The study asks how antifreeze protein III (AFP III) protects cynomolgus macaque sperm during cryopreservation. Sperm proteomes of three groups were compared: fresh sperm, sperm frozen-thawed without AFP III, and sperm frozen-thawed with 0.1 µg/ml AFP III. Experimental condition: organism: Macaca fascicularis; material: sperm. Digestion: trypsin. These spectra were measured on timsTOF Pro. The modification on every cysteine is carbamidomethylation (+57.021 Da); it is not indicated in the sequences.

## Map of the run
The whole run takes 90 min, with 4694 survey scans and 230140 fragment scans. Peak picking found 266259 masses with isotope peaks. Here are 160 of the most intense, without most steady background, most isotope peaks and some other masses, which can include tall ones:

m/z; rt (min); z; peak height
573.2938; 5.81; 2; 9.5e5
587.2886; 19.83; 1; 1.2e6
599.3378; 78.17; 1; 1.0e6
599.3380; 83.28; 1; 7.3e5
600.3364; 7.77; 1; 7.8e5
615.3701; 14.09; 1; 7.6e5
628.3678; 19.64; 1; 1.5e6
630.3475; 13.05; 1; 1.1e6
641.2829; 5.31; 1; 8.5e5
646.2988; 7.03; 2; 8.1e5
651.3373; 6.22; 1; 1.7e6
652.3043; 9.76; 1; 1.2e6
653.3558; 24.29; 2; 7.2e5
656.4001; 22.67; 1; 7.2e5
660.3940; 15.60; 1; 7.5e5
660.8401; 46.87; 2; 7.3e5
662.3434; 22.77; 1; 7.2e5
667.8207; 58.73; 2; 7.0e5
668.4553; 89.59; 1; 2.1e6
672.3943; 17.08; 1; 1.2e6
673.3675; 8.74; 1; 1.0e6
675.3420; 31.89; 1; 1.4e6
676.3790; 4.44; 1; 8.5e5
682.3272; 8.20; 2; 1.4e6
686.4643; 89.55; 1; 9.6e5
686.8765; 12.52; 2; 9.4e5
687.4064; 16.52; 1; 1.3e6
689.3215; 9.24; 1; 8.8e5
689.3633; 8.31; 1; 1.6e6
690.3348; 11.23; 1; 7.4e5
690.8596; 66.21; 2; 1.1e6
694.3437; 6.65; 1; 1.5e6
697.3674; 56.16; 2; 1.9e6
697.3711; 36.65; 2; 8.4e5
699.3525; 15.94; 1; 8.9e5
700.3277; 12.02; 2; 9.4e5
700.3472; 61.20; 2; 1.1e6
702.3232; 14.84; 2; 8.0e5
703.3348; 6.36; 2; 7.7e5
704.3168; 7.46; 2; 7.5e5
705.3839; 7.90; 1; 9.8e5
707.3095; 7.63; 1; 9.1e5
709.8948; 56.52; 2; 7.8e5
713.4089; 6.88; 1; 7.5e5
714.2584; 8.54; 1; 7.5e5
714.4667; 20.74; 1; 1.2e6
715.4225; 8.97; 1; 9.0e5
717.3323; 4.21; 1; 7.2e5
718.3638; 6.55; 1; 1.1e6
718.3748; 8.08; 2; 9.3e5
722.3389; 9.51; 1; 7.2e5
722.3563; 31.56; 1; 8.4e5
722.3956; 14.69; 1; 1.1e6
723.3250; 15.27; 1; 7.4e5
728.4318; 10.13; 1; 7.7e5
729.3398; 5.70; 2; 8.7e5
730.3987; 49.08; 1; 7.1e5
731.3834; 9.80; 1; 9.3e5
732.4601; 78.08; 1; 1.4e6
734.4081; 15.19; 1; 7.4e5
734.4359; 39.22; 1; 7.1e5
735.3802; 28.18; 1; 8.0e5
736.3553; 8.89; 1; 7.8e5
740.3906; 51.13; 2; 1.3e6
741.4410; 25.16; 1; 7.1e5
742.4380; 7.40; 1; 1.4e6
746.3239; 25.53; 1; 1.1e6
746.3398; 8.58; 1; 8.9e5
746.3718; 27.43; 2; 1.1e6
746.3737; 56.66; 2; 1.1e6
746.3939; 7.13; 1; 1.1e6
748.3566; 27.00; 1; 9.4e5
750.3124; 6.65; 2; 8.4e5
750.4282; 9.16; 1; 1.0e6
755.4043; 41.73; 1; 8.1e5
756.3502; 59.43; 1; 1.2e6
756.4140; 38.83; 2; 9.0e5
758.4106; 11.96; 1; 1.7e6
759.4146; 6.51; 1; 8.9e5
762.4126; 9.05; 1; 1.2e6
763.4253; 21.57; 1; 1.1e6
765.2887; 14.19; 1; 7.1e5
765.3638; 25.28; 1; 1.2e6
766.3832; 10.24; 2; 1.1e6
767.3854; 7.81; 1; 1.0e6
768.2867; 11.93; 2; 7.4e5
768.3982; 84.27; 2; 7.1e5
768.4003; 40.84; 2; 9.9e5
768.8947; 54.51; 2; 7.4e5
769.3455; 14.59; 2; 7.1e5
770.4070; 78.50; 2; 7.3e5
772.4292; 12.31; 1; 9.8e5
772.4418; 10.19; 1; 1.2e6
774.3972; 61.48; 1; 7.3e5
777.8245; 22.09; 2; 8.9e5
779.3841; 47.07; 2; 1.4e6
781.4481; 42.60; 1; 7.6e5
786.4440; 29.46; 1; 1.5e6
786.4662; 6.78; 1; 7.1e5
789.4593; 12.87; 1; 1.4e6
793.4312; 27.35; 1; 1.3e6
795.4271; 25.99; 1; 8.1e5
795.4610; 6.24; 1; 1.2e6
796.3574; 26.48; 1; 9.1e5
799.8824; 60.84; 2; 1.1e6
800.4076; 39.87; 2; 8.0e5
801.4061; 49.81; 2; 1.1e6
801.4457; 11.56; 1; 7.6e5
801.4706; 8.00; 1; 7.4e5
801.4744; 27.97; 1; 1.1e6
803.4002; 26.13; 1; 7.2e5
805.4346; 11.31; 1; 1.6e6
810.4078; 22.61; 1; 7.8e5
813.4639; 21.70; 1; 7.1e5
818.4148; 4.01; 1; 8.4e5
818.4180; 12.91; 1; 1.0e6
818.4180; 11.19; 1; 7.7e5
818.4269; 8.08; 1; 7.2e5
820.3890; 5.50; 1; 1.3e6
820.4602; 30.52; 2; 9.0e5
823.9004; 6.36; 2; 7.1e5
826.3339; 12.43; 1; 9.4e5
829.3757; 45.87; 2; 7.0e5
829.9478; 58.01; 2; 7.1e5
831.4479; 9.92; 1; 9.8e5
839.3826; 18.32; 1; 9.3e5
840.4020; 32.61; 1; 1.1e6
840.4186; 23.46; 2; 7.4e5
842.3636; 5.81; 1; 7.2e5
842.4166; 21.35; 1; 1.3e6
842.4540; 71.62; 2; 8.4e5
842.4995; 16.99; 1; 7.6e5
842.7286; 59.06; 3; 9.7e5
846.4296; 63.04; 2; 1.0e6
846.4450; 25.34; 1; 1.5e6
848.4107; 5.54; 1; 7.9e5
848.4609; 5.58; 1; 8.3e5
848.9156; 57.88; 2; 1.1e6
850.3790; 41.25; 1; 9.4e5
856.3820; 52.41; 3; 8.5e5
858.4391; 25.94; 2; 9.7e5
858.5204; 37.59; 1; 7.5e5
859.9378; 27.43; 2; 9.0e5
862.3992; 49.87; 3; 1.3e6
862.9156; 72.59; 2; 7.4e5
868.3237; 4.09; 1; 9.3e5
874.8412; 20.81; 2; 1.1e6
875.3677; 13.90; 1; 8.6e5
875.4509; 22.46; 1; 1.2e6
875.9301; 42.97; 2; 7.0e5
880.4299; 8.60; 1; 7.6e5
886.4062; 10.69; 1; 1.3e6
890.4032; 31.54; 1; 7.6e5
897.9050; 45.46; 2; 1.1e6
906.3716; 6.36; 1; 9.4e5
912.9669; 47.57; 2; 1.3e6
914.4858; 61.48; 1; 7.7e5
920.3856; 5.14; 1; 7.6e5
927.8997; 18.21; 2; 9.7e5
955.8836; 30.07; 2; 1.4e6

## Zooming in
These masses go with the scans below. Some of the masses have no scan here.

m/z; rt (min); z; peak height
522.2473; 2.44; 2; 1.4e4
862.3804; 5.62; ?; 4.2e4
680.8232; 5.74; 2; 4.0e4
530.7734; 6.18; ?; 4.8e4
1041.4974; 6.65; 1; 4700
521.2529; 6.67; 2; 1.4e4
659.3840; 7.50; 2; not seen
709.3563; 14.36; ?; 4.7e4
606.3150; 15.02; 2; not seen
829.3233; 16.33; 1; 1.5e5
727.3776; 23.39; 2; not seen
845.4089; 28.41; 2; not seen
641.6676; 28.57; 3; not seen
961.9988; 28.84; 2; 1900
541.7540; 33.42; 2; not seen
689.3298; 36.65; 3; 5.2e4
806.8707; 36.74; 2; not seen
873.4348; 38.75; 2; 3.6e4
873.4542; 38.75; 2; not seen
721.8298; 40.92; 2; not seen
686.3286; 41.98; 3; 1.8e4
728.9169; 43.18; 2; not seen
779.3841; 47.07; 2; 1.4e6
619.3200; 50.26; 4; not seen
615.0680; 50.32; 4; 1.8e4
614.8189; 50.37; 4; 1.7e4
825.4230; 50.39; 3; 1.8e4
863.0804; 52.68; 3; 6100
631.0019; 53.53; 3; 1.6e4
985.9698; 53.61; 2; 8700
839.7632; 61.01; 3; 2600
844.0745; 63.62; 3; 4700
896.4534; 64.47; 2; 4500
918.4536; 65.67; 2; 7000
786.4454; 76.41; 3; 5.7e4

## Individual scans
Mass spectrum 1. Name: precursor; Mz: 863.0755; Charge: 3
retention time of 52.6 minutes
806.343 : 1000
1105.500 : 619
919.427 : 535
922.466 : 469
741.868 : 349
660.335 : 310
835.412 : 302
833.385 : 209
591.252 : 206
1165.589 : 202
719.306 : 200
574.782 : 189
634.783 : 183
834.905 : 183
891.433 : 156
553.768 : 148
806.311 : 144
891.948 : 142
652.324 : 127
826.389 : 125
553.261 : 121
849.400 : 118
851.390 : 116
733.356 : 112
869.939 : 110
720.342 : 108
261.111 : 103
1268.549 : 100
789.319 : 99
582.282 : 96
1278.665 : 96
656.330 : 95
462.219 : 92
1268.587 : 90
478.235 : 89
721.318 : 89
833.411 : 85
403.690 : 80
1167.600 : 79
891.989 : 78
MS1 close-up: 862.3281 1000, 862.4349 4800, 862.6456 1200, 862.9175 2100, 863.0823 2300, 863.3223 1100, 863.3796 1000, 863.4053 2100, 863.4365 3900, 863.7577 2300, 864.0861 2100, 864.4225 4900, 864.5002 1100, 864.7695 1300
Peptide call: GPISGHPYLPEK[Carbamyl]YWLSQEEADK
Confidence in the match: low
Ion assignments: 462.22 -> y4 | 591.25 -> y5 | 719.31 -> y6 | 806.34 -> y7 | 919.43 -> y8 | 1105.50 -> y9 | 553.26 -> y9 2+ | 1268.59 -> y10 | 634.78 -> y10 2+ | 720.34 -> y11 2+ | 833.39 -> y13 2+ | 922.47 -> b9 | 574.78 -> b11 2+ | 660.34 -> b12 2+ | 741.87 -> b13 2+ | 834.91 -> b14 2+ | 891.43 -> b15 2+ | 789.32 -> y7-NH3 | 733.36 -> b13-NH3 2+ | 826.39 -> b14-NH3 2+ | 835.41 -> b14 2+ iso1

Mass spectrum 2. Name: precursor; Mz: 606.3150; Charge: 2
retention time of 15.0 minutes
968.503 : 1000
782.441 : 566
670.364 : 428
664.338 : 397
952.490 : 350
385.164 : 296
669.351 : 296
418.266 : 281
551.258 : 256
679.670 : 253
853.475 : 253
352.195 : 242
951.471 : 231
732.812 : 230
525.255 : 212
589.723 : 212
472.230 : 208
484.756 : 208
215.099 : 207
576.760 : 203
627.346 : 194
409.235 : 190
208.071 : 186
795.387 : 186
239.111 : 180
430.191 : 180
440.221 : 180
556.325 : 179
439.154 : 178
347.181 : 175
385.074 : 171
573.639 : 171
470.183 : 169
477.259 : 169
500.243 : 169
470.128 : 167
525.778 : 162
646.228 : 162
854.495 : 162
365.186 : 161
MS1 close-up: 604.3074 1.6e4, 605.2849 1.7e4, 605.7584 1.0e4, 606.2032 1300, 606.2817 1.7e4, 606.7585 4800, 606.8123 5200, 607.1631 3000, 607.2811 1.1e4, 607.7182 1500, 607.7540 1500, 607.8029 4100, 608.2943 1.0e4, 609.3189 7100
Peptide call: GSVDAINHLTGK
Confidence in the match: high
Ion assignments: 418.27 -> y4 | 669.35 -> y6 | 782.44 -> y7 | 853.48 -> y8 | 968.50 -> y9 | 484.76 -> y9 2+ | 430.19 -> b5 | 951.47 -> y9-NH3 | 525.78 -> y10-NH3 2+ | 525.26 -> b6-H2O | 352.20 -> int(HLT) | 365.19 -> int(INH)

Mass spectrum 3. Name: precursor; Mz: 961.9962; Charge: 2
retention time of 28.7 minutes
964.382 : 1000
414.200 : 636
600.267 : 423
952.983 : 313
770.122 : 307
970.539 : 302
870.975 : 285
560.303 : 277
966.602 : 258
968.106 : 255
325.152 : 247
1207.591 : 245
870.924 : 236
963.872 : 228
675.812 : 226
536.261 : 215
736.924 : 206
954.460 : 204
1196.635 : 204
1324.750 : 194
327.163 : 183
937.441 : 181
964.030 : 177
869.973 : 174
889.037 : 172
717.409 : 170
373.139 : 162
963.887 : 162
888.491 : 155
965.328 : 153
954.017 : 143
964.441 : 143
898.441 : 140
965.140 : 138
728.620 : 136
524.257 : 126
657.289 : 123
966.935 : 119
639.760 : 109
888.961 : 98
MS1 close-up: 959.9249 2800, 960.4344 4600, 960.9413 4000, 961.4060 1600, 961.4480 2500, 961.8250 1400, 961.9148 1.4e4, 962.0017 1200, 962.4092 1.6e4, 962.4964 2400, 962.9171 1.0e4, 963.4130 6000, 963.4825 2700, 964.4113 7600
Peptide call: SPSAAWGPSLGPVRPQTSK
Confidence in the match: high
Ion assignments: 560.30 -> y5 | 869.97 -> y17 2+ | 414.20 -> b5 | 600.27 -> b6 | 657.29 -> b7 | 954.46 -> b10 | 1207.59 -> b13 | 888.96 -> b18 2+ | 325.15 -> b4-H2O | 327.16 -> int(PQT)

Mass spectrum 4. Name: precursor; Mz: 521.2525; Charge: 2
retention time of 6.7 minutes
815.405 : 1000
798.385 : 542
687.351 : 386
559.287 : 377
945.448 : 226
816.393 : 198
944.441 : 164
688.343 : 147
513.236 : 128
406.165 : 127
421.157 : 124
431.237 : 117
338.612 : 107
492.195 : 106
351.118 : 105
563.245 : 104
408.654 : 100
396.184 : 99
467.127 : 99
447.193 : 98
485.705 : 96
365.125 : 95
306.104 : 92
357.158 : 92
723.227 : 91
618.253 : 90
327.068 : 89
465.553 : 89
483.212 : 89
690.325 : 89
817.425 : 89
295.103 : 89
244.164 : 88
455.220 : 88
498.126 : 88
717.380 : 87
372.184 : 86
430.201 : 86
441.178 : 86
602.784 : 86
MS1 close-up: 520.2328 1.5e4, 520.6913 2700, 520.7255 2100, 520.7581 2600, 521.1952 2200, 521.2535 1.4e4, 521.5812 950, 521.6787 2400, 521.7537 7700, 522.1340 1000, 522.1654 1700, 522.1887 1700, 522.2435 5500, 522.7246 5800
Peptide call: PEQQQQQR
Confidence in the match: very high
Ion assignments: 431.24 -> y3 | 559.29 -> y4 | 687.35 -> y5 | 815.41 -> y6 | 944.44 -> y7 | 483.21 -> b4 | 798.39 -> y6-NH3 | 455.22 -> a4 | 513.24 -> int(QQQQ)

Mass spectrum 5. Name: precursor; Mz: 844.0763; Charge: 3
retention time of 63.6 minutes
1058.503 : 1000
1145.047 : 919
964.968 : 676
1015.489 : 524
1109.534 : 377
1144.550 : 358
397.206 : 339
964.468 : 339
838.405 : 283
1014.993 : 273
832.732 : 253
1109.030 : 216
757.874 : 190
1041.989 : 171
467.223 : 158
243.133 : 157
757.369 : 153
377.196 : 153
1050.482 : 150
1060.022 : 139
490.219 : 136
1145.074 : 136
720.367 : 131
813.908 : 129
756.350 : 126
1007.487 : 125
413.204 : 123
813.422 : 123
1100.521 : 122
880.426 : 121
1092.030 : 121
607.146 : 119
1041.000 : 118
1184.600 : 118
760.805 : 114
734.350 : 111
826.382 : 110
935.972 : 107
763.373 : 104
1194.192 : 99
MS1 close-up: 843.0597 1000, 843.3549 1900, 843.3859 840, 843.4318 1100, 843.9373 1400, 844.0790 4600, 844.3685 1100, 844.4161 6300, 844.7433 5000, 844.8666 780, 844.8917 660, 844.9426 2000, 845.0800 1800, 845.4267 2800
Peptide call: ELATSTGNMLDNVDLVHTLEETK
Confidence in the match: high
Ion assignments: 377.20 -> y3 | 720.37 -> y6 | 1184.60 -> y10 | 813.42 -> y14 2+ | 935.97 -> y16 2+ | 964.47 -> y17 2+ | 1014.99 -> y18 2+ | 1058.50 -> y19 2+ | 1109.03 -> y20 2+ | 1144.55 -> y21 2+ | 763.37 -> y21 3+ | 243.13 -> b2 | 1100.52 -> y20-NH3 2+ | 397.21 -> b4-H2O | 756.35 -> b8-H2O | 838.41 -> prec-NH3 3+ | 964.97 -> y17 2+ iso1 | 1015.49 -> y18 2+ iso1 | 1109.53 -> y20 2+ iso1 | 1145.05 -> y21 2+ iso1

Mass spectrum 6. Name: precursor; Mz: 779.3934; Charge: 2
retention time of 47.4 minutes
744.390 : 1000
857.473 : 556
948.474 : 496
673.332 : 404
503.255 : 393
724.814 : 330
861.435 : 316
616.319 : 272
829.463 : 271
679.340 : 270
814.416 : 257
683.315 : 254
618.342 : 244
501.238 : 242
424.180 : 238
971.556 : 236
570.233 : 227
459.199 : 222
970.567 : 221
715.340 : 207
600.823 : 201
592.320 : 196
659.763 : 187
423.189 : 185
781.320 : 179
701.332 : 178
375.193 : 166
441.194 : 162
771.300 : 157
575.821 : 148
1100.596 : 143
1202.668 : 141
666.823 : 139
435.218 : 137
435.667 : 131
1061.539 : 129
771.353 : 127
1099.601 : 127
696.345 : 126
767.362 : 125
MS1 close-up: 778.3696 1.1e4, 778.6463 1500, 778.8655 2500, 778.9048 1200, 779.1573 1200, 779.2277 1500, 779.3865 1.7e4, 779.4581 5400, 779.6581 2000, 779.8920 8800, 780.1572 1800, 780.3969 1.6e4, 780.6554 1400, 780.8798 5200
Peptide call: EEVTELIQLQAER
Confidence in the match: high
Ion assignments: 375.19 -> y3 | 503.26 -> y4 | 744.39 -> y6 | 857.47 -> y7 | 970.57 -> y8 | 1099.60 -> y9 | 600.82 -> y10 2+ | 459.20 -> b4 | 701.33 -> b6 | 814.42 -> b7 | 592.32 -> y10-NH3 2+ | 441.19 -> b4-H2O | 570.23 -> b5-H2O | 683.32 -> b6-H2O | 673.33 -> a6 | 1100.60 -> y9 iso1

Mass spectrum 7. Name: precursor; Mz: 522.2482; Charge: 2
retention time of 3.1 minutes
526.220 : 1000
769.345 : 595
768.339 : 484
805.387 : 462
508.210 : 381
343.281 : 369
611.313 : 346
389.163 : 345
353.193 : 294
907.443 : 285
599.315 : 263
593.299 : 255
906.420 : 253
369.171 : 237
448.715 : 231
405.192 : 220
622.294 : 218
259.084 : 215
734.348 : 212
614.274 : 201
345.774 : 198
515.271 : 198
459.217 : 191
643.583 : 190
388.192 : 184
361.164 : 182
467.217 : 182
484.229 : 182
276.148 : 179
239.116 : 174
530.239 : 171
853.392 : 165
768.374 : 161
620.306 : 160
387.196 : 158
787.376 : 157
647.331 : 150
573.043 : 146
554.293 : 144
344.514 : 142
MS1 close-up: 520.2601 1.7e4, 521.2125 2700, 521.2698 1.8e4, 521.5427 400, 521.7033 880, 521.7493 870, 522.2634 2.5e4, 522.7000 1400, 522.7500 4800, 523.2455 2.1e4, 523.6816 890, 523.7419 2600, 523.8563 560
Peptide call: HTASEIEEK
Confidence in the match: very high
Ion assignments: 276.15 -> y2 | 405.19 -> y3 | 647.33 -> y5 | 734.35 -> y6 | 805.39 -> y7 | 906.42 -> y8 | 239.12 -> b2 | 526.22 -> b5 | 768.34 -> b7 | 787.38 -> y7-H2O | 508.21 -> b5-H2O | 389.16 -> int(TASE)

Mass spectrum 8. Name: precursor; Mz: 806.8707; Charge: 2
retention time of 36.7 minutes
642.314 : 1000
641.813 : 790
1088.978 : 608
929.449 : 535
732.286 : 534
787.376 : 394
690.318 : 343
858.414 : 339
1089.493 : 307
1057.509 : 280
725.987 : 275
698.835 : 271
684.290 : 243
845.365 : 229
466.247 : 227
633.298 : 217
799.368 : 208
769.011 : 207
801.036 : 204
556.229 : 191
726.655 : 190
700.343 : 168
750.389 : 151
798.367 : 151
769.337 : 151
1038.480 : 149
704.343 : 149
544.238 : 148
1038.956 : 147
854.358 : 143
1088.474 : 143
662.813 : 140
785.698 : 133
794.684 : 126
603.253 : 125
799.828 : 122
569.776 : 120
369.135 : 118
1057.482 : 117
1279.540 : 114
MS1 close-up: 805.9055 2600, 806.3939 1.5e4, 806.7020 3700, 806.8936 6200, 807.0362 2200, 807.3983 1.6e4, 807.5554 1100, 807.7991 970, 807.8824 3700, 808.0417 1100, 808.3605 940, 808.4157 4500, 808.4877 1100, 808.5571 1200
Peptide call: SENPQQAASSFGPHR
Confidence in the match: very high
Ion assignments: 466.25 -> y4 | 700.34 -> y6 | 787.38 -> y7 | 858.41 -> y8 | 929.45 -> y9 | 1057.51 -> y10 | 641.81 -> y12 2+ | 698.84 -> y13 2+ | 556.23 -> b5 | 684.29 -> b6 | 633.30 -> y12-NH3 2+ | 690.32 -> y13-NH3 2+ | 642.31 -> y12 2+ iso1

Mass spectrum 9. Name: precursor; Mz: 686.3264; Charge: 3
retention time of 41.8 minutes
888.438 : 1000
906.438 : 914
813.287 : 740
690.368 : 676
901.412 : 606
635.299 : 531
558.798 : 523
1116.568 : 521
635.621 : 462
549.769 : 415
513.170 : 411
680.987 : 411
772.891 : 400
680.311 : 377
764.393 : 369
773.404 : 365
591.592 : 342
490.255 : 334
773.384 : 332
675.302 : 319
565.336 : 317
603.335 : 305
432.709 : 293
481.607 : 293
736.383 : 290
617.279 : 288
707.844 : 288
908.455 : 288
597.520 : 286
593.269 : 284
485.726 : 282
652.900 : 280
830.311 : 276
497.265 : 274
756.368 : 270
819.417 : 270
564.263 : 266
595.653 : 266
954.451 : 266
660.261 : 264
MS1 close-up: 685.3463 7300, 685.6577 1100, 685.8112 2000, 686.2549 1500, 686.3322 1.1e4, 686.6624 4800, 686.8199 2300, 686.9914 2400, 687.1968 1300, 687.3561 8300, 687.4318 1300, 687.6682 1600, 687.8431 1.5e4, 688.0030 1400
Peptide call: GPTD[Dehydrated]CGWGKPISESLESVR
Confidence in the match: very low
Not ruled out: GPT[Dehydrated]DCGWGKPISESLESVR, very low
These differ only in where the modification sits.
Ion assignments (first sequence): 490.26 -> y4 | 603.34 -> y5 | 690.37 -> y6 | 819.42 -> y7 | 906.44 -> y8 | 1116.57 -> y10 | 558.80 -> y10 2+ | 772.89 -> y14 2+ | 901.41 -> y16 2+ | 513.17 -> b5 | 813.29 -> b8 | 888.44 -> y8-H2O | 764.39 -> y14-NH3 2+ | 680.31 -> prec-H2O 3+

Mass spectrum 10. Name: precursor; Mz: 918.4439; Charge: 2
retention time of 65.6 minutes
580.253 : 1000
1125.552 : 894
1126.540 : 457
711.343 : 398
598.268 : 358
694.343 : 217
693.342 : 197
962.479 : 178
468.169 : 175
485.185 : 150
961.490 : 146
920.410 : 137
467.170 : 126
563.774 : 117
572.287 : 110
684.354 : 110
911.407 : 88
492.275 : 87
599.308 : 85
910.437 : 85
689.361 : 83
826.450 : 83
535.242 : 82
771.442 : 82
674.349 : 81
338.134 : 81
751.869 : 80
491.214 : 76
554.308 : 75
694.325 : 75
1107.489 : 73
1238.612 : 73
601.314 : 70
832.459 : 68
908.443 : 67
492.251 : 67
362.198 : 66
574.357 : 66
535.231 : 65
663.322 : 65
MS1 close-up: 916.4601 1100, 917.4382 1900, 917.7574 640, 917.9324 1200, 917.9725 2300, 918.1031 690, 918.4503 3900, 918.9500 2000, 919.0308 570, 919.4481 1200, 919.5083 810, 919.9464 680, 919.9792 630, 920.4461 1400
Peptide call: EPEELLPDSGAVFTFGK
Confidence in the match: high
Ion assignments: 599.31 -> y5 | 826.45 -> y8 | 1125.55 -> y11 | 1238.61 -> y12 | 485.19 -> b4 | 598.27 -> b5 | 711.34 -> b6 | 338.13 -> b3-H2O | 467.17 -> b4-H2O | 580.25 -> b5-H2O | 693.34 -> b6-H2O

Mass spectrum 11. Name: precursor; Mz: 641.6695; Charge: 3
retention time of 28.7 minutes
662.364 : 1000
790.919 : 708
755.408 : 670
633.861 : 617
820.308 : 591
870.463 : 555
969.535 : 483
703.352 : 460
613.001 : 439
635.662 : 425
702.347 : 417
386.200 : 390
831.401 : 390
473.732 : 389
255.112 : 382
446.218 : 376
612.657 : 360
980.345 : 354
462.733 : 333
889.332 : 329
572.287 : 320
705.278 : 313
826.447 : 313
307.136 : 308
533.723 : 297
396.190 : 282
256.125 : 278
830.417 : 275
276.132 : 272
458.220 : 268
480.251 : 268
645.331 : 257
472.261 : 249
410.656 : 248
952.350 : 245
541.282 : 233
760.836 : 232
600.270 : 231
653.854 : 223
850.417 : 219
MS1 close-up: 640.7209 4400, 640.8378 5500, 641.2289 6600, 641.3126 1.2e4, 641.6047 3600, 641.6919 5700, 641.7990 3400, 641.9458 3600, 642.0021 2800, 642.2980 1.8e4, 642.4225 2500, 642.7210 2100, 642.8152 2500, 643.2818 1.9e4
Peptide call: SPSAAWGPSLGPVRPQTSK
Confidence in the match: high
Ion assignments: 969.54 -> y9 | 633.86 -> y12 2+ | 662.36 -> y13 2+ | 755.41 -> y14 2+ | 790.92 -> y15 2+ | 826.45 -> y16 2+ | 612.66 -> y18 3+ | 600.27 -> b6 | 446.22 -> y4-NH3 | 653.85 -> y13-NH3 2+ | 635.66 -> prec-H2O 3+ | 256.13 -> int(PSA)

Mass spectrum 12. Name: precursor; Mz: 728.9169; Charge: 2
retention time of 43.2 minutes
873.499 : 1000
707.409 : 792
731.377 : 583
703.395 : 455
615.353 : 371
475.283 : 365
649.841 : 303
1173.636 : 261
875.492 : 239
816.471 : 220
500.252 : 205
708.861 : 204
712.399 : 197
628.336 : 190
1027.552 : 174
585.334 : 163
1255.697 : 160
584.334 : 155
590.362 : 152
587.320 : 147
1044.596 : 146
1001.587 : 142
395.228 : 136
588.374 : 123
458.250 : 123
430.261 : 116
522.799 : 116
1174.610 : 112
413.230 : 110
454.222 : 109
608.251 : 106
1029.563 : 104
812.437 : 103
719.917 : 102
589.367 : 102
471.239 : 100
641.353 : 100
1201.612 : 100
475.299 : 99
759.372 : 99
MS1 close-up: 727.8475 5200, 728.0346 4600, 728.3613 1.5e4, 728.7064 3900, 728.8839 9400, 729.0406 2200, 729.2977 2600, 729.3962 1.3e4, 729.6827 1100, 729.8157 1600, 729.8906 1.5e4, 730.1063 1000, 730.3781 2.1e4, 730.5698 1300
Peptide call: LAVEK[Carbamyl]GIDLTQVK
Confidence in the match: high
Ion assignments: 475.28 -> y4 | 588.37 -> y5 | 703.40 -> y6 | 816.47 -> y7 | 873.50 -> y8 | 1044.60 -> y9 | 522.80 -> y9 2+ | 1173.64 -> y10 | 587.32 -> y10 2+ | 413.23 -> b4 | 584.33 -> b5 | 641.35 -> b6 | 458.25 -> y4-NH3 | 1027.55 -> y9-NH3 | 1255.70 -> y11-NH3 | 628.34 -> y11-NH3 2+ | 395.23 -> b4-H2O | 719.92 -> prec-H2O 2+

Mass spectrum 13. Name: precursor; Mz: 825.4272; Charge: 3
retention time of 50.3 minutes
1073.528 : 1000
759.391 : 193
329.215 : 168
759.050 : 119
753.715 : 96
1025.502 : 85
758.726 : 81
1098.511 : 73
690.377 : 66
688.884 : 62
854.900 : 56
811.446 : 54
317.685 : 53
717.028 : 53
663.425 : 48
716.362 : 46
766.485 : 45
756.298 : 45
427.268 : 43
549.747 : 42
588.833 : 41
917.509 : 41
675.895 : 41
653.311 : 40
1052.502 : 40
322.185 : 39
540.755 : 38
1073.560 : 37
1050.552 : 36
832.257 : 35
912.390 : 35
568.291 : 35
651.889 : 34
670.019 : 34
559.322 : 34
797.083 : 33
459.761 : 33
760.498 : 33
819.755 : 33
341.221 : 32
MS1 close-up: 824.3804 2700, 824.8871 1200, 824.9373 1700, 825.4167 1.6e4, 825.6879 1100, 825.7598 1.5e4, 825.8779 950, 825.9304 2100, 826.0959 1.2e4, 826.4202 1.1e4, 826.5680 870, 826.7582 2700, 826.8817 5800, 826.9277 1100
Peptide call: SLKPLARPPGLDMPFSNTTEFR
Confidence in the match: low
Ion assignments: 322.19 -> y2 | 1098.51 -> y9 | 854.90 -> y15 2+ | 1073.53 -> y19 2+ | 758.73 -> y20 3+ | 329.22 -> b3 | 766.49 -> b7 | 688.88 -> b13 2+ | 540.76 -> y9-H2O 2+ | 819.76 -> prec-NH3 3+

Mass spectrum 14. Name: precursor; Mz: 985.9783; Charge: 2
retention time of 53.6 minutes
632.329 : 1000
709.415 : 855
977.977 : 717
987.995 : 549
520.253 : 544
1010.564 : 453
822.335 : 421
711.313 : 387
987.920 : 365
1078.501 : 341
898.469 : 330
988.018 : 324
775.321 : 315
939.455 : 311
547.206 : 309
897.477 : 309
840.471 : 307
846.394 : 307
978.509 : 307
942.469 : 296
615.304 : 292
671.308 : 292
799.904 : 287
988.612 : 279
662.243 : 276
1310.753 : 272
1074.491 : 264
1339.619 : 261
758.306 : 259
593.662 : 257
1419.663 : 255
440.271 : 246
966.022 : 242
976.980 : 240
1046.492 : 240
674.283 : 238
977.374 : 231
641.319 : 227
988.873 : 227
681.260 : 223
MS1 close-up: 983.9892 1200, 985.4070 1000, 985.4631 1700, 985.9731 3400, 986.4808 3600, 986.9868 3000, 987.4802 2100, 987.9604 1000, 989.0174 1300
Peptide call: EKCEDIWLGMPSPIPAK
Confidence in the match: high
Ion assignments: 709.42 -> y7 | 840.47 -> y8 | 897.48 -> y9 | 1010.56 -> y10 | 547.21 -> b4 | 662.24 -> b5 | 775.32 -> b6 | 1074.49 -> b8 | 758.31 -> b6-NH3 | 671.31 -> b11-H2O 2+ | 1046.49 -> a8 | 976.98 -> prec-H2O 2+

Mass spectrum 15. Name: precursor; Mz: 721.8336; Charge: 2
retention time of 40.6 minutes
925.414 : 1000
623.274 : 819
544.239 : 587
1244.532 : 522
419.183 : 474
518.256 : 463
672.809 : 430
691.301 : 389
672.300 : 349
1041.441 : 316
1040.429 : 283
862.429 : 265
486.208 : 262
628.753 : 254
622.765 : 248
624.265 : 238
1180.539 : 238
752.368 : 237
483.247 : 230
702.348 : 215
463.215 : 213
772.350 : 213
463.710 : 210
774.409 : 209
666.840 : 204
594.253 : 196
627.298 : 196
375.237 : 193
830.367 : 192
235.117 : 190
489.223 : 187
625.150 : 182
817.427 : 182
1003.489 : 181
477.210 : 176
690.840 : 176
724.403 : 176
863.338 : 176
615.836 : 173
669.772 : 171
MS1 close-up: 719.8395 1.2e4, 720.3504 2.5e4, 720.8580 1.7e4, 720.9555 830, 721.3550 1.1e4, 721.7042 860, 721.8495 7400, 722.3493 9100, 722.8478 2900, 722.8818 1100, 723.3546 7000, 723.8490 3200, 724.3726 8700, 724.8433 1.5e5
Peptide call: VVGFDPHFSYM[Oxidation]K
Confidence in the match: very high
Ion assignments: 544.24 -> y4 | 691.30 -> y5 | 925.41 -> y7 | 463.22 -> y7 2+ | 1040.43 -> y8 | 594.25 -> y9 2+ | 1244.53 -> y10 | 622.77 -> y10 2+ | 672.30 -> y11 2+ | 518.26 -> b5 | 752.37 -> b7 | 1041.44 -> y8 iso1

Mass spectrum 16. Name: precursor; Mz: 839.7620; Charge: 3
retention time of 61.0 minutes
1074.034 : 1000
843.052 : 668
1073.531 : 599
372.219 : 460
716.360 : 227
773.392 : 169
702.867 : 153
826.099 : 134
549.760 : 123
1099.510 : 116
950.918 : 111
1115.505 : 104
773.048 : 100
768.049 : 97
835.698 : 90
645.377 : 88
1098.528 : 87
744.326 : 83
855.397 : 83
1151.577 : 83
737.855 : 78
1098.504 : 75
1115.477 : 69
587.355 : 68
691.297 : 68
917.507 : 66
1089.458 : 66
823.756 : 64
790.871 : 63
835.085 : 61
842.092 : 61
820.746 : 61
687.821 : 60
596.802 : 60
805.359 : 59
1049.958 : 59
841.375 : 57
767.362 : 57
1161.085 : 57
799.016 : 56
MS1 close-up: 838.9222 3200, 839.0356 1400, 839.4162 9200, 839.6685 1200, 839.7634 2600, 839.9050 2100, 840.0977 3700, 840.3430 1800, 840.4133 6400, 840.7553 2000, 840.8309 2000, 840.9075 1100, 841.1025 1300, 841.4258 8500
Peptide call: SLK[Carbamyl]PLARPPGLDMPFSNTTEFR
Confidence in the match: very low
Not ruled out: [Carbamyl]-SLKPLARPPGLDMPFSNTTEFR, very low
These differ only in where the modification sits.
Ion assignments (first sequence): 767.36 -> y6 | 1098.50 -> y9 | 549.76 -> y9 2+ | 1073.53 -> y19 2+ | 372.22 -> b3 | 587.36 -> b11 2+ | 1074.03 -> y19 2+ iso1

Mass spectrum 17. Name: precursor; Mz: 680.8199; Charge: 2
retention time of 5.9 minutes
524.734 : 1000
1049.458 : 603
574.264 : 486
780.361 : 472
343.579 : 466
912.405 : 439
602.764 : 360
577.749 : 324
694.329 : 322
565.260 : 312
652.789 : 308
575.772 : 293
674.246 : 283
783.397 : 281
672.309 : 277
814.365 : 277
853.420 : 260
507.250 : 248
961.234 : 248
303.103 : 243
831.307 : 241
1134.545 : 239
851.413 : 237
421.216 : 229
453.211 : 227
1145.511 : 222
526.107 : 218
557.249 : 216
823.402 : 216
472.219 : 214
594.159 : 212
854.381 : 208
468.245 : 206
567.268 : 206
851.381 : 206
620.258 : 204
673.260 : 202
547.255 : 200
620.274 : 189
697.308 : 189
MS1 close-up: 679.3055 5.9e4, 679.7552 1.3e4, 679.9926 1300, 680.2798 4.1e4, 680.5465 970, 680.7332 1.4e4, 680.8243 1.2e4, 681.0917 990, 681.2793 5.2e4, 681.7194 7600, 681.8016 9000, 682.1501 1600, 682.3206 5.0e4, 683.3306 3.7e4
Peptide call: NVVHGASN[Deamidated]AYEAK
Confidence in the match: low
Ion assignments: 854.38 -> y8 | 524.73 -> y10 2+ | 574.26 -> y11 2+ | 780.36 -> b8 | 851.41 -> b9 | 565.26 -> y11-H2O 2+ | 823.40 -> a9 | 672.31 -> prec-NH3 2+

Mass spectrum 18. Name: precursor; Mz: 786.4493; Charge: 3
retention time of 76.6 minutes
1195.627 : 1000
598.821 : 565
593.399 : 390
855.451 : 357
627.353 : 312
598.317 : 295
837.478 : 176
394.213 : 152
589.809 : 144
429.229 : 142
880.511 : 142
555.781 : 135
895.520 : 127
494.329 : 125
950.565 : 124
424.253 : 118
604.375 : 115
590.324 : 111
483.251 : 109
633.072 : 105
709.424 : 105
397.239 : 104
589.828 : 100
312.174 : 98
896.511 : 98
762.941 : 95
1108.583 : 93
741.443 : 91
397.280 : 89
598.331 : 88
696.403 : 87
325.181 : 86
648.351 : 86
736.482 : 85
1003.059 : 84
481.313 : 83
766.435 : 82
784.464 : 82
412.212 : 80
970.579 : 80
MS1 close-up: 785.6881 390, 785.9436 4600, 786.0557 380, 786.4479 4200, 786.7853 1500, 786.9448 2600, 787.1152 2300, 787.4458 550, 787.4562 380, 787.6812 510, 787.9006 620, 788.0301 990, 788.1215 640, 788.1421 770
Peptide call: AGLLSQPVALLVPSGVDLTTLHR
Confidence in the match: high
Ion assignments: 312.17 -> y2 | 627.35 -> y5 | 855.45 -> y7 | 1195.63 -> y11 | 598.33 -> y11 2+ | 766.44 -> b8 | 837.48 -> b9 | 950.57 -> b10 | 589.81 -> y11-NH3 2+ | 424.25 -> b5-H2O | 397.24 -> int(LVPS) | 397.28 -> int(VALL) | 429.23 -> int(VDLT) | 494.33 -> int(PVALL) | 593.40 -> int(PVALLV)

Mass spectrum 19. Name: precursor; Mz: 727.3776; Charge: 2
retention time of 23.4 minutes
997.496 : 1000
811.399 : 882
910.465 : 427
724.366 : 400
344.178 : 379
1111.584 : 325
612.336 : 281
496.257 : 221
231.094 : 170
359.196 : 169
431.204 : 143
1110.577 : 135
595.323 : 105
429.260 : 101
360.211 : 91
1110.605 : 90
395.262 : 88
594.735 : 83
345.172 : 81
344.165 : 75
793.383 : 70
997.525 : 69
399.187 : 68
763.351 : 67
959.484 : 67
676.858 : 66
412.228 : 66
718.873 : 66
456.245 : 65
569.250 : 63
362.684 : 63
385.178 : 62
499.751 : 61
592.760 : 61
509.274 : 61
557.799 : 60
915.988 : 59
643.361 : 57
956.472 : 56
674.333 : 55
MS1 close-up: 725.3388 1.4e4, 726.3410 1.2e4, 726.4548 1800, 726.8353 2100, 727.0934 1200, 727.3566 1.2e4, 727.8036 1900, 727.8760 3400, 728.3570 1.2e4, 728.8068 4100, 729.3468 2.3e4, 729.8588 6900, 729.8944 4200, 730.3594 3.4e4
Peptide call: TELISVSEVHPSR
Confidence in the match: very high
Ion assignments: 359.20 -> y3 | 496.26 -> y4 | 595.32 -> y5 | 724.37 -> y6 | 362.68 -> y6 2+ | 811.40 -> y7 | 910.47 -> y8 | 997.50 -> y9 | 1110.58 -> y10 | 612.34 -> y11 2+ | 676.86 -> y12 2+ | 231.09 -> b2 | 344.18 -> b3 | 643.36 -> b6 | 793.38 -> y7-H2O | 718.87 -> prec-NH3 2+

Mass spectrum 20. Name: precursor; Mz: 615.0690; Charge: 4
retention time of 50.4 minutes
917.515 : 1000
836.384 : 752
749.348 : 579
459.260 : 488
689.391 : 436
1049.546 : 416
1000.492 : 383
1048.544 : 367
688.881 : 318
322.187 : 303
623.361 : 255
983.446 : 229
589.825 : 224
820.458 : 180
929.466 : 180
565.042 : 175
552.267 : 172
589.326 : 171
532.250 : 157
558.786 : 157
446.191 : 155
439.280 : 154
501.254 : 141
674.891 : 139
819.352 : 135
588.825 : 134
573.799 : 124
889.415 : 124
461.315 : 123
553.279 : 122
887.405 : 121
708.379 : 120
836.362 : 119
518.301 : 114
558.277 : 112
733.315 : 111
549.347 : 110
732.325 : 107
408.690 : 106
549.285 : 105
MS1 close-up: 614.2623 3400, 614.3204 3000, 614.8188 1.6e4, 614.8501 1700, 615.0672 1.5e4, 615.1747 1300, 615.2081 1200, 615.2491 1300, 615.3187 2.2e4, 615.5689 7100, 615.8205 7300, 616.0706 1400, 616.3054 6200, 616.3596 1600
Peptide call: SLKPLARPPGLDMPFSN[Ammonia-loss]TTEFR
Confidence in the match: low
Ion assignments: 322.19 -> y2 | 552.27 -> y4 | 749.35 -> y13 2+ | 623.36 -> b12 2+ | 688.88 -> b13 2+ | 732.33 -> y6-H2O | 733.32 -> y6-NH3 | 819.35 -> y7-H2O | 532.25 -> y9-H2O 2+

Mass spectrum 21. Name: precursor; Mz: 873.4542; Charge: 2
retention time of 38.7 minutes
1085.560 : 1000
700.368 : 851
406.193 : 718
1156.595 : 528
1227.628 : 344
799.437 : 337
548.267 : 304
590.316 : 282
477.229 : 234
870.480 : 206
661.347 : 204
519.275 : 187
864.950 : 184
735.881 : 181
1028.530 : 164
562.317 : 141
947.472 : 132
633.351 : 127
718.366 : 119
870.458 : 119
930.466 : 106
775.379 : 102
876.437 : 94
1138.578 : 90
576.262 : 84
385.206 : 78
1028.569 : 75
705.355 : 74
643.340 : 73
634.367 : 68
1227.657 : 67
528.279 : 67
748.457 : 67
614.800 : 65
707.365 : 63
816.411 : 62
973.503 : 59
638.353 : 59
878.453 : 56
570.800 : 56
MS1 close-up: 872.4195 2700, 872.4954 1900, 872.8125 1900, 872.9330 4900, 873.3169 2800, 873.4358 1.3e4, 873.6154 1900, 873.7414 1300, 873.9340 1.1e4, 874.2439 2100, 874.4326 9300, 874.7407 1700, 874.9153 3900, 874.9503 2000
Peptide call: IYELAAGGTAVGT[Dehydrated]GLNTR
Confidence in the match: low
Not ruled out: IYELAAGGTAVGTGLNT[Dehydrated]R, low
These differ only in where the modification sits.
Ion assignments (first sequence): 643.34 -> y6 | 700.37 -> y7 | 799.44 -> y8 | 870.48 -> y9 | 1028.53 -> y11 | 1085.56 -> y12 | 1156.60 -> y13 | 1227.63 -> y14 | 406.19 -> b3 | 519.28 -> b4 | 590.32 -> b5 | 661.35 -> b6 | 718.37 -> b7 | 775.38 -> b8 | 876.44 -> b9 | 947.47 -> b10 | 1138.58 -> y13-H2O | 562.32 -> a5 | 633.35 -> a6 | 864.95 -> prec-NH3 2+ | 385.21 -> int(ELAA) | 477.23 -> int(YELA)

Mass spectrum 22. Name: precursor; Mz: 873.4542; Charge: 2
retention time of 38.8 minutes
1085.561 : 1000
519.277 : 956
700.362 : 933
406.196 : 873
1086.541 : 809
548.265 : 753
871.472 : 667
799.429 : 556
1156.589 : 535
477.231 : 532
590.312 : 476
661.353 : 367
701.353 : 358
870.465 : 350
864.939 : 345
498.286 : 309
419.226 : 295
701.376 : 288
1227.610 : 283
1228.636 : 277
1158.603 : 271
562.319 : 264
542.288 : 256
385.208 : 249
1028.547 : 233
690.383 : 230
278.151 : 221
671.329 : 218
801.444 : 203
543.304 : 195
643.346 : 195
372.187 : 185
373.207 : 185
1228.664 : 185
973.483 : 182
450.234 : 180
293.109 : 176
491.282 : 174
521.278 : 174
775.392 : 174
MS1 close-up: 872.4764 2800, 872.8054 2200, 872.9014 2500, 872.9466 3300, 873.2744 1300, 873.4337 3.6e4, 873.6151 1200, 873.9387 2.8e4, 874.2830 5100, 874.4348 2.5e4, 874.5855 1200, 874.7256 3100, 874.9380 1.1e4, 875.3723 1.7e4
Peptide call: IYELAAGGTAVGT[Dehydrated]GLNTR
Confidence in the match: low
Not ruled out: IYELAAGGTAVGTGLNT[Dehydrated]R, low
These differ only in where the modification sits.
Ion assignments (first sequence): 643.35 -> y6 | 700.36 -> y7 | 799.43 -> y8 | 870.47 -> y9 | 1028.55 -> y11 | 1085.56 -> y12 | 1156.59 -> y13 | 1227.61 -> y14 | 406.20 -> b3 | 519.28 -> b4 | 590.31 -> b5 | 661.35 -> b6 | 775.39 -> b8 | 491.28 -> a4 | 562.32 -> a5 | 864.94 -> prec-NH3 2+ | 293.11 -> int(YE) | 385.21 -> int(ELAA) | 477.23 -> int(YELA)

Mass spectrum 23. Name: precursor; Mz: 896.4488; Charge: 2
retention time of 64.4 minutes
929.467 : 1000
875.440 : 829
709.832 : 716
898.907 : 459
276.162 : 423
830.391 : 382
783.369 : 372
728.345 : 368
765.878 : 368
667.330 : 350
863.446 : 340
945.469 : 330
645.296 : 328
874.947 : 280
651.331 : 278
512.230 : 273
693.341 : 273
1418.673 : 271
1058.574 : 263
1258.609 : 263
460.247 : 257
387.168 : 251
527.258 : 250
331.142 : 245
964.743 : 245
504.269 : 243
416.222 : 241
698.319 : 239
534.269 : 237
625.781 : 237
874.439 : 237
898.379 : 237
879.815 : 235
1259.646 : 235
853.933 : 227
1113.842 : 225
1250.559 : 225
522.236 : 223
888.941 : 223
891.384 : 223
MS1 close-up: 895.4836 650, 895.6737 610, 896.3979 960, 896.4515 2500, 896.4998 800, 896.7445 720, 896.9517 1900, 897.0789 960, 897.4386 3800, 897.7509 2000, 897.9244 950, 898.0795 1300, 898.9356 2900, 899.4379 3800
Peptide call: LLFCTGK[Carbamyl]VYYDLTR
Confidence in the match: high
Ion assignments: 276.16 -> y2 | 504.27 -> y4 | 667.33 -> y5 | 830.39 -> y6 | 929.47 -> y7 | 1258.61 -> y10 | 1418.67 -> y11 | 709.83 -> y11 2+ | 783.37 -> y12 2+ | 534.27 -> b4 | 863.45 -> b7 | 945.47 -> b8-NH3 | 693.34 -> b11-H2O 2+ | 522.24 -> int(LFCT)

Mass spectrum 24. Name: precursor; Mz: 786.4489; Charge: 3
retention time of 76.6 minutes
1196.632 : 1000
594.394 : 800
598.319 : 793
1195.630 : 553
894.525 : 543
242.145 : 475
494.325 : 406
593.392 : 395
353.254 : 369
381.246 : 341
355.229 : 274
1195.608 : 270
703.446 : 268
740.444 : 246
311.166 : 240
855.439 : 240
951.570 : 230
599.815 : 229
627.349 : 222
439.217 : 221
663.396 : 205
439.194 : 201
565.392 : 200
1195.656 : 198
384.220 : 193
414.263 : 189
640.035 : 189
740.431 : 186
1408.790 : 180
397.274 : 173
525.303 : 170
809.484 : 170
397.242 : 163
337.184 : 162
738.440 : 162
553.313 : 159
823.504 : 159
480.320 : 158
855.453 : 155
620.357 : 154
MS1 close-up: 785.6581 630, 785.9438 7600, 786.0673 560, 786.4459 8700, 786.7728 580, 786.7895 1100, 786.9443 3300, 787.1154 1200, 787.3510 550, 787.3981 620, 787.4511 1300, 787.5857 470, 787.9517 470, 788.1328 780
The same precursor as scan 18 and at about the same time. The peaks in common include that scan's y5, y7 and y11 2+.
Peptide call: AGLLSQPVALLVPSGVDLTTLHR
Confidence in the match: high
Ion assignments: 627.35 -> y5 | 740.44 -> y6 | 855.45 -> y7 | 1195.66 -> y11 | 598.32 -> y11 2+ | 894.53 -> y17 2+ | 242.15 -> b3 | 355.23 -> b4 | 381.25 -> int(PVAL) | 397.24 -> int(LVPS) | 397.27 -> int(VALL) | 494.33 -> int(PVALL) | 593.39 -> int(PVALLV)

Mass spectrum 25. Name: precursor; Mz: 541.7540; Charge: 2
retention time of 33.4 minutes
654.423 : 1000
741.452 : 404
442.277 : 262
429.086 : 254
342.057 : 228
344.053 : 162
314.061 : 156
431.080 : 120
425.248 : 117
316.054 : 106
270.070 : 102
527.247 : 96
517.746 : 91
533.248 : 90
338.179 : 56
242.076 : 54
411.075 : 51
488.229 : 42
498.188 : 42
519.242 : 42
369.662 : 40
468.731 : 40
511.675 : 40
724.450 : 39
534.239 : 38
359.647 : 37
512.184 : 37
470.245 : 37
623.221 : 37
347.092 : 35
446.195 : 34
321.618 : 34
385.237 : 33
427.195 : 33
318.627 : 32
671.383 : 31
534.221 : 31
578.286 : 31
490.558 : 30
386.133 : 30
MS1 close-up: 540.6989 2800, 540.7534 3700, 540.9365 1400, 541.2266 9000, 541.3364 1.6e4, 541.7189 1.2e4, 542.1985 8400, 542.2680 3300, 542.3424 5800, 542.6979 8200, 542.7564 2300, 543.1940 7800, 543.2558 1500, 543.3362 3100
Peptide call: EETKPASPHS
Confidence in the match: low
Ion assignments: 427.20 -> y4 | 488.23 -> b4 | 468.73 -> y9-NH3 2+ | 533.25 -> prec-NH3 2+

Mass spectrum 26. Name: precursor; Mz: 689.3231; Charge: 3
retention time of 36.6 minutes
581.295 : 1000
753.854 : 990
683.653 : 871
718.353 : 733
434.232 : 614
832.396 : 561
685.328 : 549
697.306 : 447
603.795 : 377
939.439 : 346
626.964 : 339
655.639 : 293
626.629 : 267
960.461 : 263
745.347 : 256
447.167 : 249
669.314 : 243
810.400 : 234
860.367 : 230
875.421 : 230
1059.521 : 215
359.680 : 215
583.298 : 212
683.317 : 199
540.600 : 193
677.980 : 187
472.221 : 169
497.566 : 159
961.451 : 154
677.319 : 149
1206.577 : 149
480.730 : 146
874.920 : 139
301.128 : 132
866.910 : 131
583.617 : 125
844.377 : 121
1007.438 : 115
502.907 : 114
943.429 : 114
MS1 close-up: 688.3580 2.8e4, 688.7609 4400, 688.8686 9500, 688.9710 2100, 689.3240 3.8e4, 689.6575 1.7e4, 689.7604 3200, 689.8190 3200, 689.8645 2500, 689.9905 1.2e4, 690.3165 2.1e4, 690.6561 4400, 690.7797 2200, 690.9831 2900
Peptide call: TSEELHYFVQNHFTSAR
Confidence in the match: very high
Ion assignments: 434.23 -> y4 | 581.30 -> y5 | 718.35 -> y6 | 359.68 -> y6 2+ | 832.40 -> y7 | 960.46 -> y8 | 480.73 -> y8 2+ | 1059.52 -> y9 | 1206.58 -> y10 | 603.80 -> y10 2+ | 685.33 -> y11 2+ | 753.85 -> y12 2+ | 810.40 -> y13 2+ | 874.92 -> y14 2+ | 583.62 -> y14 3+ | 939.44 -> y15 2+ | 626.63 -> y15 3+ | 655.64 -> y16 3+ | 447.17 -> b4 | 697.31 -> b6 | 860.37 -> b7 | 1007.44 -> b8 | 943.43 -> y8-NH3 | 472.22 -> y8-NH3 2+ | 745.35 -> y12-NH3 2+ | 669.31 -> a6 | 683.32 -> prec-H2O 3+ | 683.65 -> prec-NH3 3+ | 301.13 -> int(HY) | 626.96 -> y15 3+ iso1 | 875.42 -> y14 2+ iso1

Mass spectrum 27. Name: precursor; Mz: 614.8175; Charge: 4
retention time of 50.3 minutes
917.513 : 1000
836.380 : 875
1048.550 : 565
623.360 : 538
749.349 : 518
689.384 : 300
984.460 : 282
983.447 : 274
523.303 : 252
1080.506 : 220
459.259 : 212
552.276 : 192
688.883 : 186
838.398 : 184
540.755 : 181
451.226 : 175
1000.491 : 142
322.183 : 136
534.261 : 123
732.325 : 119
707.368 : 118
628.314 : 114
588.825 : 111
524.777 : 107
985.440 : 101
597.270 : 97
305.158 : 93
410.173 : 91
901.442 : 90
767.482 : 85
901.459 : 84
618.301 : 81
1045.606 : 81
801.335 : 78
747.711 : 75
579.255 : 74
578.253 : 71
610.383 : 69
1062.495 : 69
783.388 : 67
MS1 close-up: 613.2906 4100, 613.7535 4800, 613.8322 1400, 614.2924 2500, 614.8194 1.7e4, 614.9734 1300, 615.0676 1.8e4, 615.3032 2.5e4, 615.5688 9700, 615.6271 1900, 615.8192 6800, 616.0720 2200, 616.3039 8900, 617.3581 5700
Peptide call: SLKPLARPPGLDMPFSNT[Dehydrated]TEFR
Confidence in the match: very low
Not ruled out: SLKPLARPPGLDMPFSNTT[Dehydrated]EFR, very low
These differ only in where the modification sits.
Ion assignments (first sequence): 322.18 -> y2 | 451.23 -> y3 | 552.28 -> y4 | 749.35 -> y6 | 836.38 -> y7 | 983.45 -> y8 | 1080.51 -> y9 | 540.76 -> y9 2+ | 610.38 -> b6 | 623.36 -> b12 2+ | 688.88 -> b13 2+ | 305.16 -> y2-NH3 | 534.26 -> y4-H2O | 732.33 -> y6-NH3 | 410.17 -> y7-NH3 2+ | 1062.50 -> y9-H2O | 597.27 -> y10-H2O 2+ | 689.38 -> b13 2+ iso1

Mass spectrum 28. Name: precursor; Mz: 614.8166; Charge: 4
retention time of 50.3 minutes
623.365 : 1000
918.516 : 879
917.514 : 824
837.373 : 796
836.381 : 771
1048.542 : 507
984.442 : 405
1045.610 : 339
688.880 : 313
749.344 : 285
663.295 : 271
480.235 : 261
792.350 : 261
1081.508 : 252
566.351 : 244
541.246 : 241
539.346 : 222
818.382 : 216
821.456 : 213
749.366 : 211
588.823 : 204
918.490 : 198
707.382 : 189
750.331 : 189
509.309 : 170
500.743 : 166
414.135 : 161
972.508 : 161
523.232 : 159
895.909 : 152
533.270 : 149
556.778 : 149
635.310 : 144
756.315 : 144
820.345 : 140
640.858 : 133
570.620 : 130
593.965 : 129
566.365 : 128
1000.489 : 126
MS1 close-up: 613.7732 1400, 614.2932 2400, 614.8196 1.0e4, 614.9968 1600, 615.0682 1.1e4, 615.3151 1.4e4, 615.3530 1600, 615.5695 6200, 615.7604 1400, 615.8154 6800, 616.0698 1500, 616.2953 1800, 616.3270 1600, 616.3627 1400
Peptide call: SLKPLARPPGLDMPFSNT[Dehydrated]TEFR
Confidence in the match: very low
Not ruled out: SLKPLARPPGLDMPFSNTT[Dehydrated]EFR, very low; SLKPLARPPGLDMPFSNTTE[Dehydrated]FR, very low
These differ only in where the modification sits.
Ion assignments (first sequence): 635.31 -> y5 | 749.34 -> y6 | 836.38 -> y7 | 539.35 -> b5 | 509.31 -> b10 2+ | 623.37 -> b12 2+ | 688.88 -> b13 2+ | 818.38 -> y7-H2O | 837.37 -> y15-NH3 2+

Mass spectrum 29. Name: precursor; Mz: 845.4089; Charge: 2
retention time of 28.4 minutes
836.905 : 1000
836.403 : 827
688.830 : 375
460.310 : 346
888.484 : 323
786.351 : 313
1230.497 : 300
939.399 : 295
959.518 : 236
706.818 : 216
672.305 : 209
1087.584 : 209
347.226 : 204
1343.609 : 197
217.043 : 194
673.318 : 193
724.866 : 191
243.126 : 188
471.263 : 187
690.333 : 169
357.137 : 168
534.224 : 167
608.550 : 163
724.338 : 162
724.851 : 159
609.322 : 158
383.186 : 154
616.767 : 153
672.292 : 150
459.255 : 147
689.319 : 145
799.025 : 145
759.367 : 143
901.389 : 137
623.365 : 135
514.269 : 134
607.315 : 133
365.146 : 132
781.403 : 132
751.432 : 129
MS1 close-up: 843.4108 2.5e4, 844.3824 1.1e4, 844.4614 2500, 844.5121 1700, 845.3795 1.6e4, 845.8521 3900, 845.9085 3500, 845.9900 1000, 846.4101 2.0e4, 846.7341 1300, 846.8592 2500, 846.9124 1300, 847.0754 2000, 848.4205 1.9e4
Peptide call: ELACEQAHQYLVTK
Confidence in the match: very high
Ion assignments: 347.23 -> y3 | 460.31 -> y4 | 623.37 -> y5 | 751.43 -> y6 | 888.48 -> y7 | 959.52 -> y8 | 1087.58 -> y9 | 688.83 -> y11 2+ | 724.34 -> y12 2+ | 939.40 -> b8 | 534.22 -> b9 2+ | 1230.50 -> b10 | 1343.61 -> b11 | 672.31 -> b11 2+ | 471.26 -> y8-H2O 2+ | 836.40 -> prec-H2O 2+ | 836.91 -> prec-NH3 2+

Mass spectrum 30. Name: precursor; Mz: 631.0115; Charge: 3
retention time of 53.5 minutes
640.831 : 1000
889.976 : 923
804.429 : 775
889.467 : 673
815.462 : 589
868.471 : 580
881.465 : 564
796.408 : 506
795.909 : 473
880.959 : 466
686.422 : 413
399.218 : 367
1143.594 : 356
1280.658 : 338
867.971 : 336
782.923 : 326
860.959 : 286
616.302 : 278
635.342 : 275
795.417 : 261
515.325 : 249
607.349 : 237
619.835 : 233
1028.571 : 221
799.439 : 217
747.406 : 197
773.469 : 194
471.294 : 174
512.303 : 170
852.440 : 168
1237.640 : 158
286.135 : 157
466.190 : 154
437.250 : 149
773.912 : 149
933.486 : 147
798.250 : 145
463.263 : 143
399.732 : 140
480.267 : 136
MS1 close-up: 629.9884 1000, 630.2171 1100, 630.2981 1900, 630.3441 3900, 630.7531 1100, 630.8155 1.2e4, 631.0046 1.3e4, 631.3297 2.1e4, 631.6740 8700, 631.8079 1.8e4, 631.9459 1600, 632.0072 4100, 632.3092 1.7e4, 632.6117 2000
Peptide call: IGIDLVHDNVEK[Carbamyl]NLIR
Confidence in the match: high
Ion assignments: 515.33 -> y4 | 686.42 -> y5 | 815.46 -> y6 | 1028.57 -> y8 | 1143.59 -> y9 | 1280.66 -> y10 | 640.83 -> y10 2+ | 860.96 -> y14 2+ | 889.47 -> y15 2+ | 399.22 -> b4 | 512.30 -> b5 | 795.42 -> y13-H2O 2+ | 795.91 -> y13-NH3 2+ | 852.44 -> y14-NH3 2+ | 880.96 -> y15-NH3 2+ | 286.14 -> int(GID) | 796.41 -> y13-NH3 2+ iso1 | 881.47 -> y15-NH3 2+ iso1 | 889.98 -> y15 2+ iso1

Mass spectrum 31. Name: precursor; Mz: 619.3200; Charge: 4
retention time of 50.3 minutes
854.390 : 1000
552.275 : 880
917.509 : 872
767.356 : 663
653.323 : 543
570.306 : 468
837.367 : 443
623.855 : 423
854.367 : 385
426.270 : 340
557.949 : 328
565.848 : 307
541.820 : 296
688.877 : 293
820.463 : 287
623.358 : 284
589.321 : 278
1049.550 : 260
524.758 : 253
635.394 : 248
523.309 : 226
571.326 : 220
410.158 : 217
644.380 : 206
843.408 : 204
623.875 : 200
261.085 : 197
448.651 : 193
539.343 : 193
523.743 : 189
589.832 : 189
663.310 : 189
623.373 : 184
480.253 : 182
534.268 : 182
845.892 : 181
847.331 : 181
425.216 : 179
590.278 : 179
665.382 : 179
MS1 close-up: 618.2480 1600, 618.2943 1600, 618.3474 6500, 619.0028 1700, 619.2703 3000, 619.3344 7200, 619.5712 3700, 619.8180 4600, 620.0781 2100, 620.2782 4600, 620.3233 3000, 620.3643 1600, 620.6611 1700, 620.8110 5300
Peptide call: SLKPLARPPGLDMPFSNTTEFR
Confidence in the match: high
Ion assignments: 552.28 -> y4 | 653.32 -> y5 | 767.36 -> y6 | 854.39 -> y7 | 426.27 -> b4 | 539.34 -> b5 | 565.85 -> b11 2+ | 623.37 -> b12 2+ | 688.88 -> b13 2+ | 534.27 -> y4-H2O | 837.37 -> y7-NH3 | 845.89 -> y15-H2O 2+ | 623.88 -> b12 2+ iso1

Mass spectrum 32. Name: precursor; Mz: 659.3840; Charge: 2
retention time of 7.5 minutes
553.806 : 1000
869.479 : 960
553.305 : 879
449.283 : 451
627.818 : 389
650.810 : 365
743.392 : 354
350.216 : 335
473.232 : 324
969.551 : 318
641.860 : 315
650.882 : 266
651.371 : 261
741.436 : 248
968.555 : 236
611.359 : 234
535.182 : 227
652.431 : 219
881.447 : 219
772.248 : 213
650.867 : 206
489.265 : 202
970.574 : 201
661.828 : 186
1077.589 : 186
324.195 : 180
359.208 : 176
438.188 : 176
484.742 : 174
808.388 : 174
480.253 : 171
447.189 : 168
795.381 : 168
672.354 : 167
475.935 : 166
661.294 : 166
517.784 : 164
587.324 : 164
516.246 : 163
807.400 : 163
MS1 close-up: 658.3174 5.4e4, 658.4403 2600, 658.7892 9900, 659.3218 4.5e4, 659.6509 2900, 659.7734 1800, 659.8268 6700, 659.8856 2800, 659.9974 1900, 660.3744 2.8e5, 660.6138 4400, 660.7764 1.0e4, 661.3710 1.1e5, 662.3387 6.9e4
Peptide call: VLHVQLNRPNK
Confidence in the match: moderate
Ion assignments: 741.44 -> y6 | 869.48 -> y7 | 968.56 -> y8 | 553.31 -> y9 2+ | 350.22 -> b3 | 449.28 -> b4 | 650.88 -> prec-NH3 2+ | 553.81 -> y9 2+ iso1

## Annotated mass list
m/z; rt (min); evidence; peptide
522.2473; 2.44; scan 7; HTASEIEEK
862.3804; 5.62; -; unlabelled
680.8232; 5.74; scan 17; NVVHGASN[Deamidated]AYEAK (only a guess)
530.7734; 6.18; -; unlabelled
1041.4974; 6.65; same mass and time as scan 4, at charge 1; PEQQQQQR
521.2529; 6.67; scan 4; PEQQQQQR
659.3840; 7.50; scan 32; VLHVQLNRPNK (uncertain)
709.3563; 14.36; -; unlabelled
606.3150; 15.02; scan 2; GSVDAINHLTGK
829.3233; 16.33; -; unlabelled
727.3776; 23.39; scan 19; TELISVSEVHPSR
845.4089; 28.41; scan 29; ELACEQAHQYLVTK
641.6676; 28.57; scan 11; SPSAAWGPSLGPVRPQTSK
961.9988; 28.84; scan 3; SPSAAWGPSLGPVRPQTSK
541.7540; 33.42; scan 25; EETKPASPHS (only a guess)
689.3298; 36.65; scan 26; TSEELHYFVQNHFTSAR
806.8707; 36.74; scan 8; SENPQQAASSFGPHR
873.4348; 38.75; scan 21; IYELAAGGTAVGT[Dehydrated]GLNTR (site uncertain)
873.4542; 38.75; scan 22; IYELAAGGTAVGT[Dehydrated]GLNTR (site uncertain)
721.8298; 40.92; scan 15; VVGFDPHFSYM[Oxidation]K
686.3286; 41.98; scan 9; GPTD[Dehydrated]CGWGKPISESLESVR (only a guess)
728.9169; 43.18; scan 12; LAVEK[Carbamyl]GIDLTQVK
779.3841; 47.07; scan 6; EEVTELIQLQAER
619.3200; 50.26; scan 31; SLKPLARPPGLDMPFSNTTEFR
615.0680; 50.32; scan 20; SLKPLARPPGLDMPFSN[Ammonia-loss]TTEFR (only a guess)
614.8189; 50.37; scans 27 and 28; SLKPLARPPGLDMPFSNT[Dehydrated]TEFR (only a guess)
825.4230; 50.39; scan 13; SLKPLARPPGLDMPFSNTTEFR (uncertain)
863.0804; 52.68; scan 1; GPISGHPYLPEK[Carbamyl]YWLSQEEADK (only a guess)
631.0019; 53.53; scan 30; IGIDLVHDNVEK[Carbamyl]NLIR
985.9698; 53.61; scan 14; EKCEDIWLGMPSPIPAK
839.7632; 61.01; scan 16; SLK[Carbamyl]PLARPPGLDMPFSNTTEFR (only a guess)
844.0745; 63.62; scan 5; ELATSTGNMLDNVDLVHTLEETK
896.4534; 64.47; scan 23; LLFCTGK[Carbamyl]VYYDLTR
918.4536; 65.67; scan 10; EPEELLPDSGAVFTFGK
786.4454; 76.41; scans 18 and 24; AGLLSQPVALLVPSGVDLTTLHR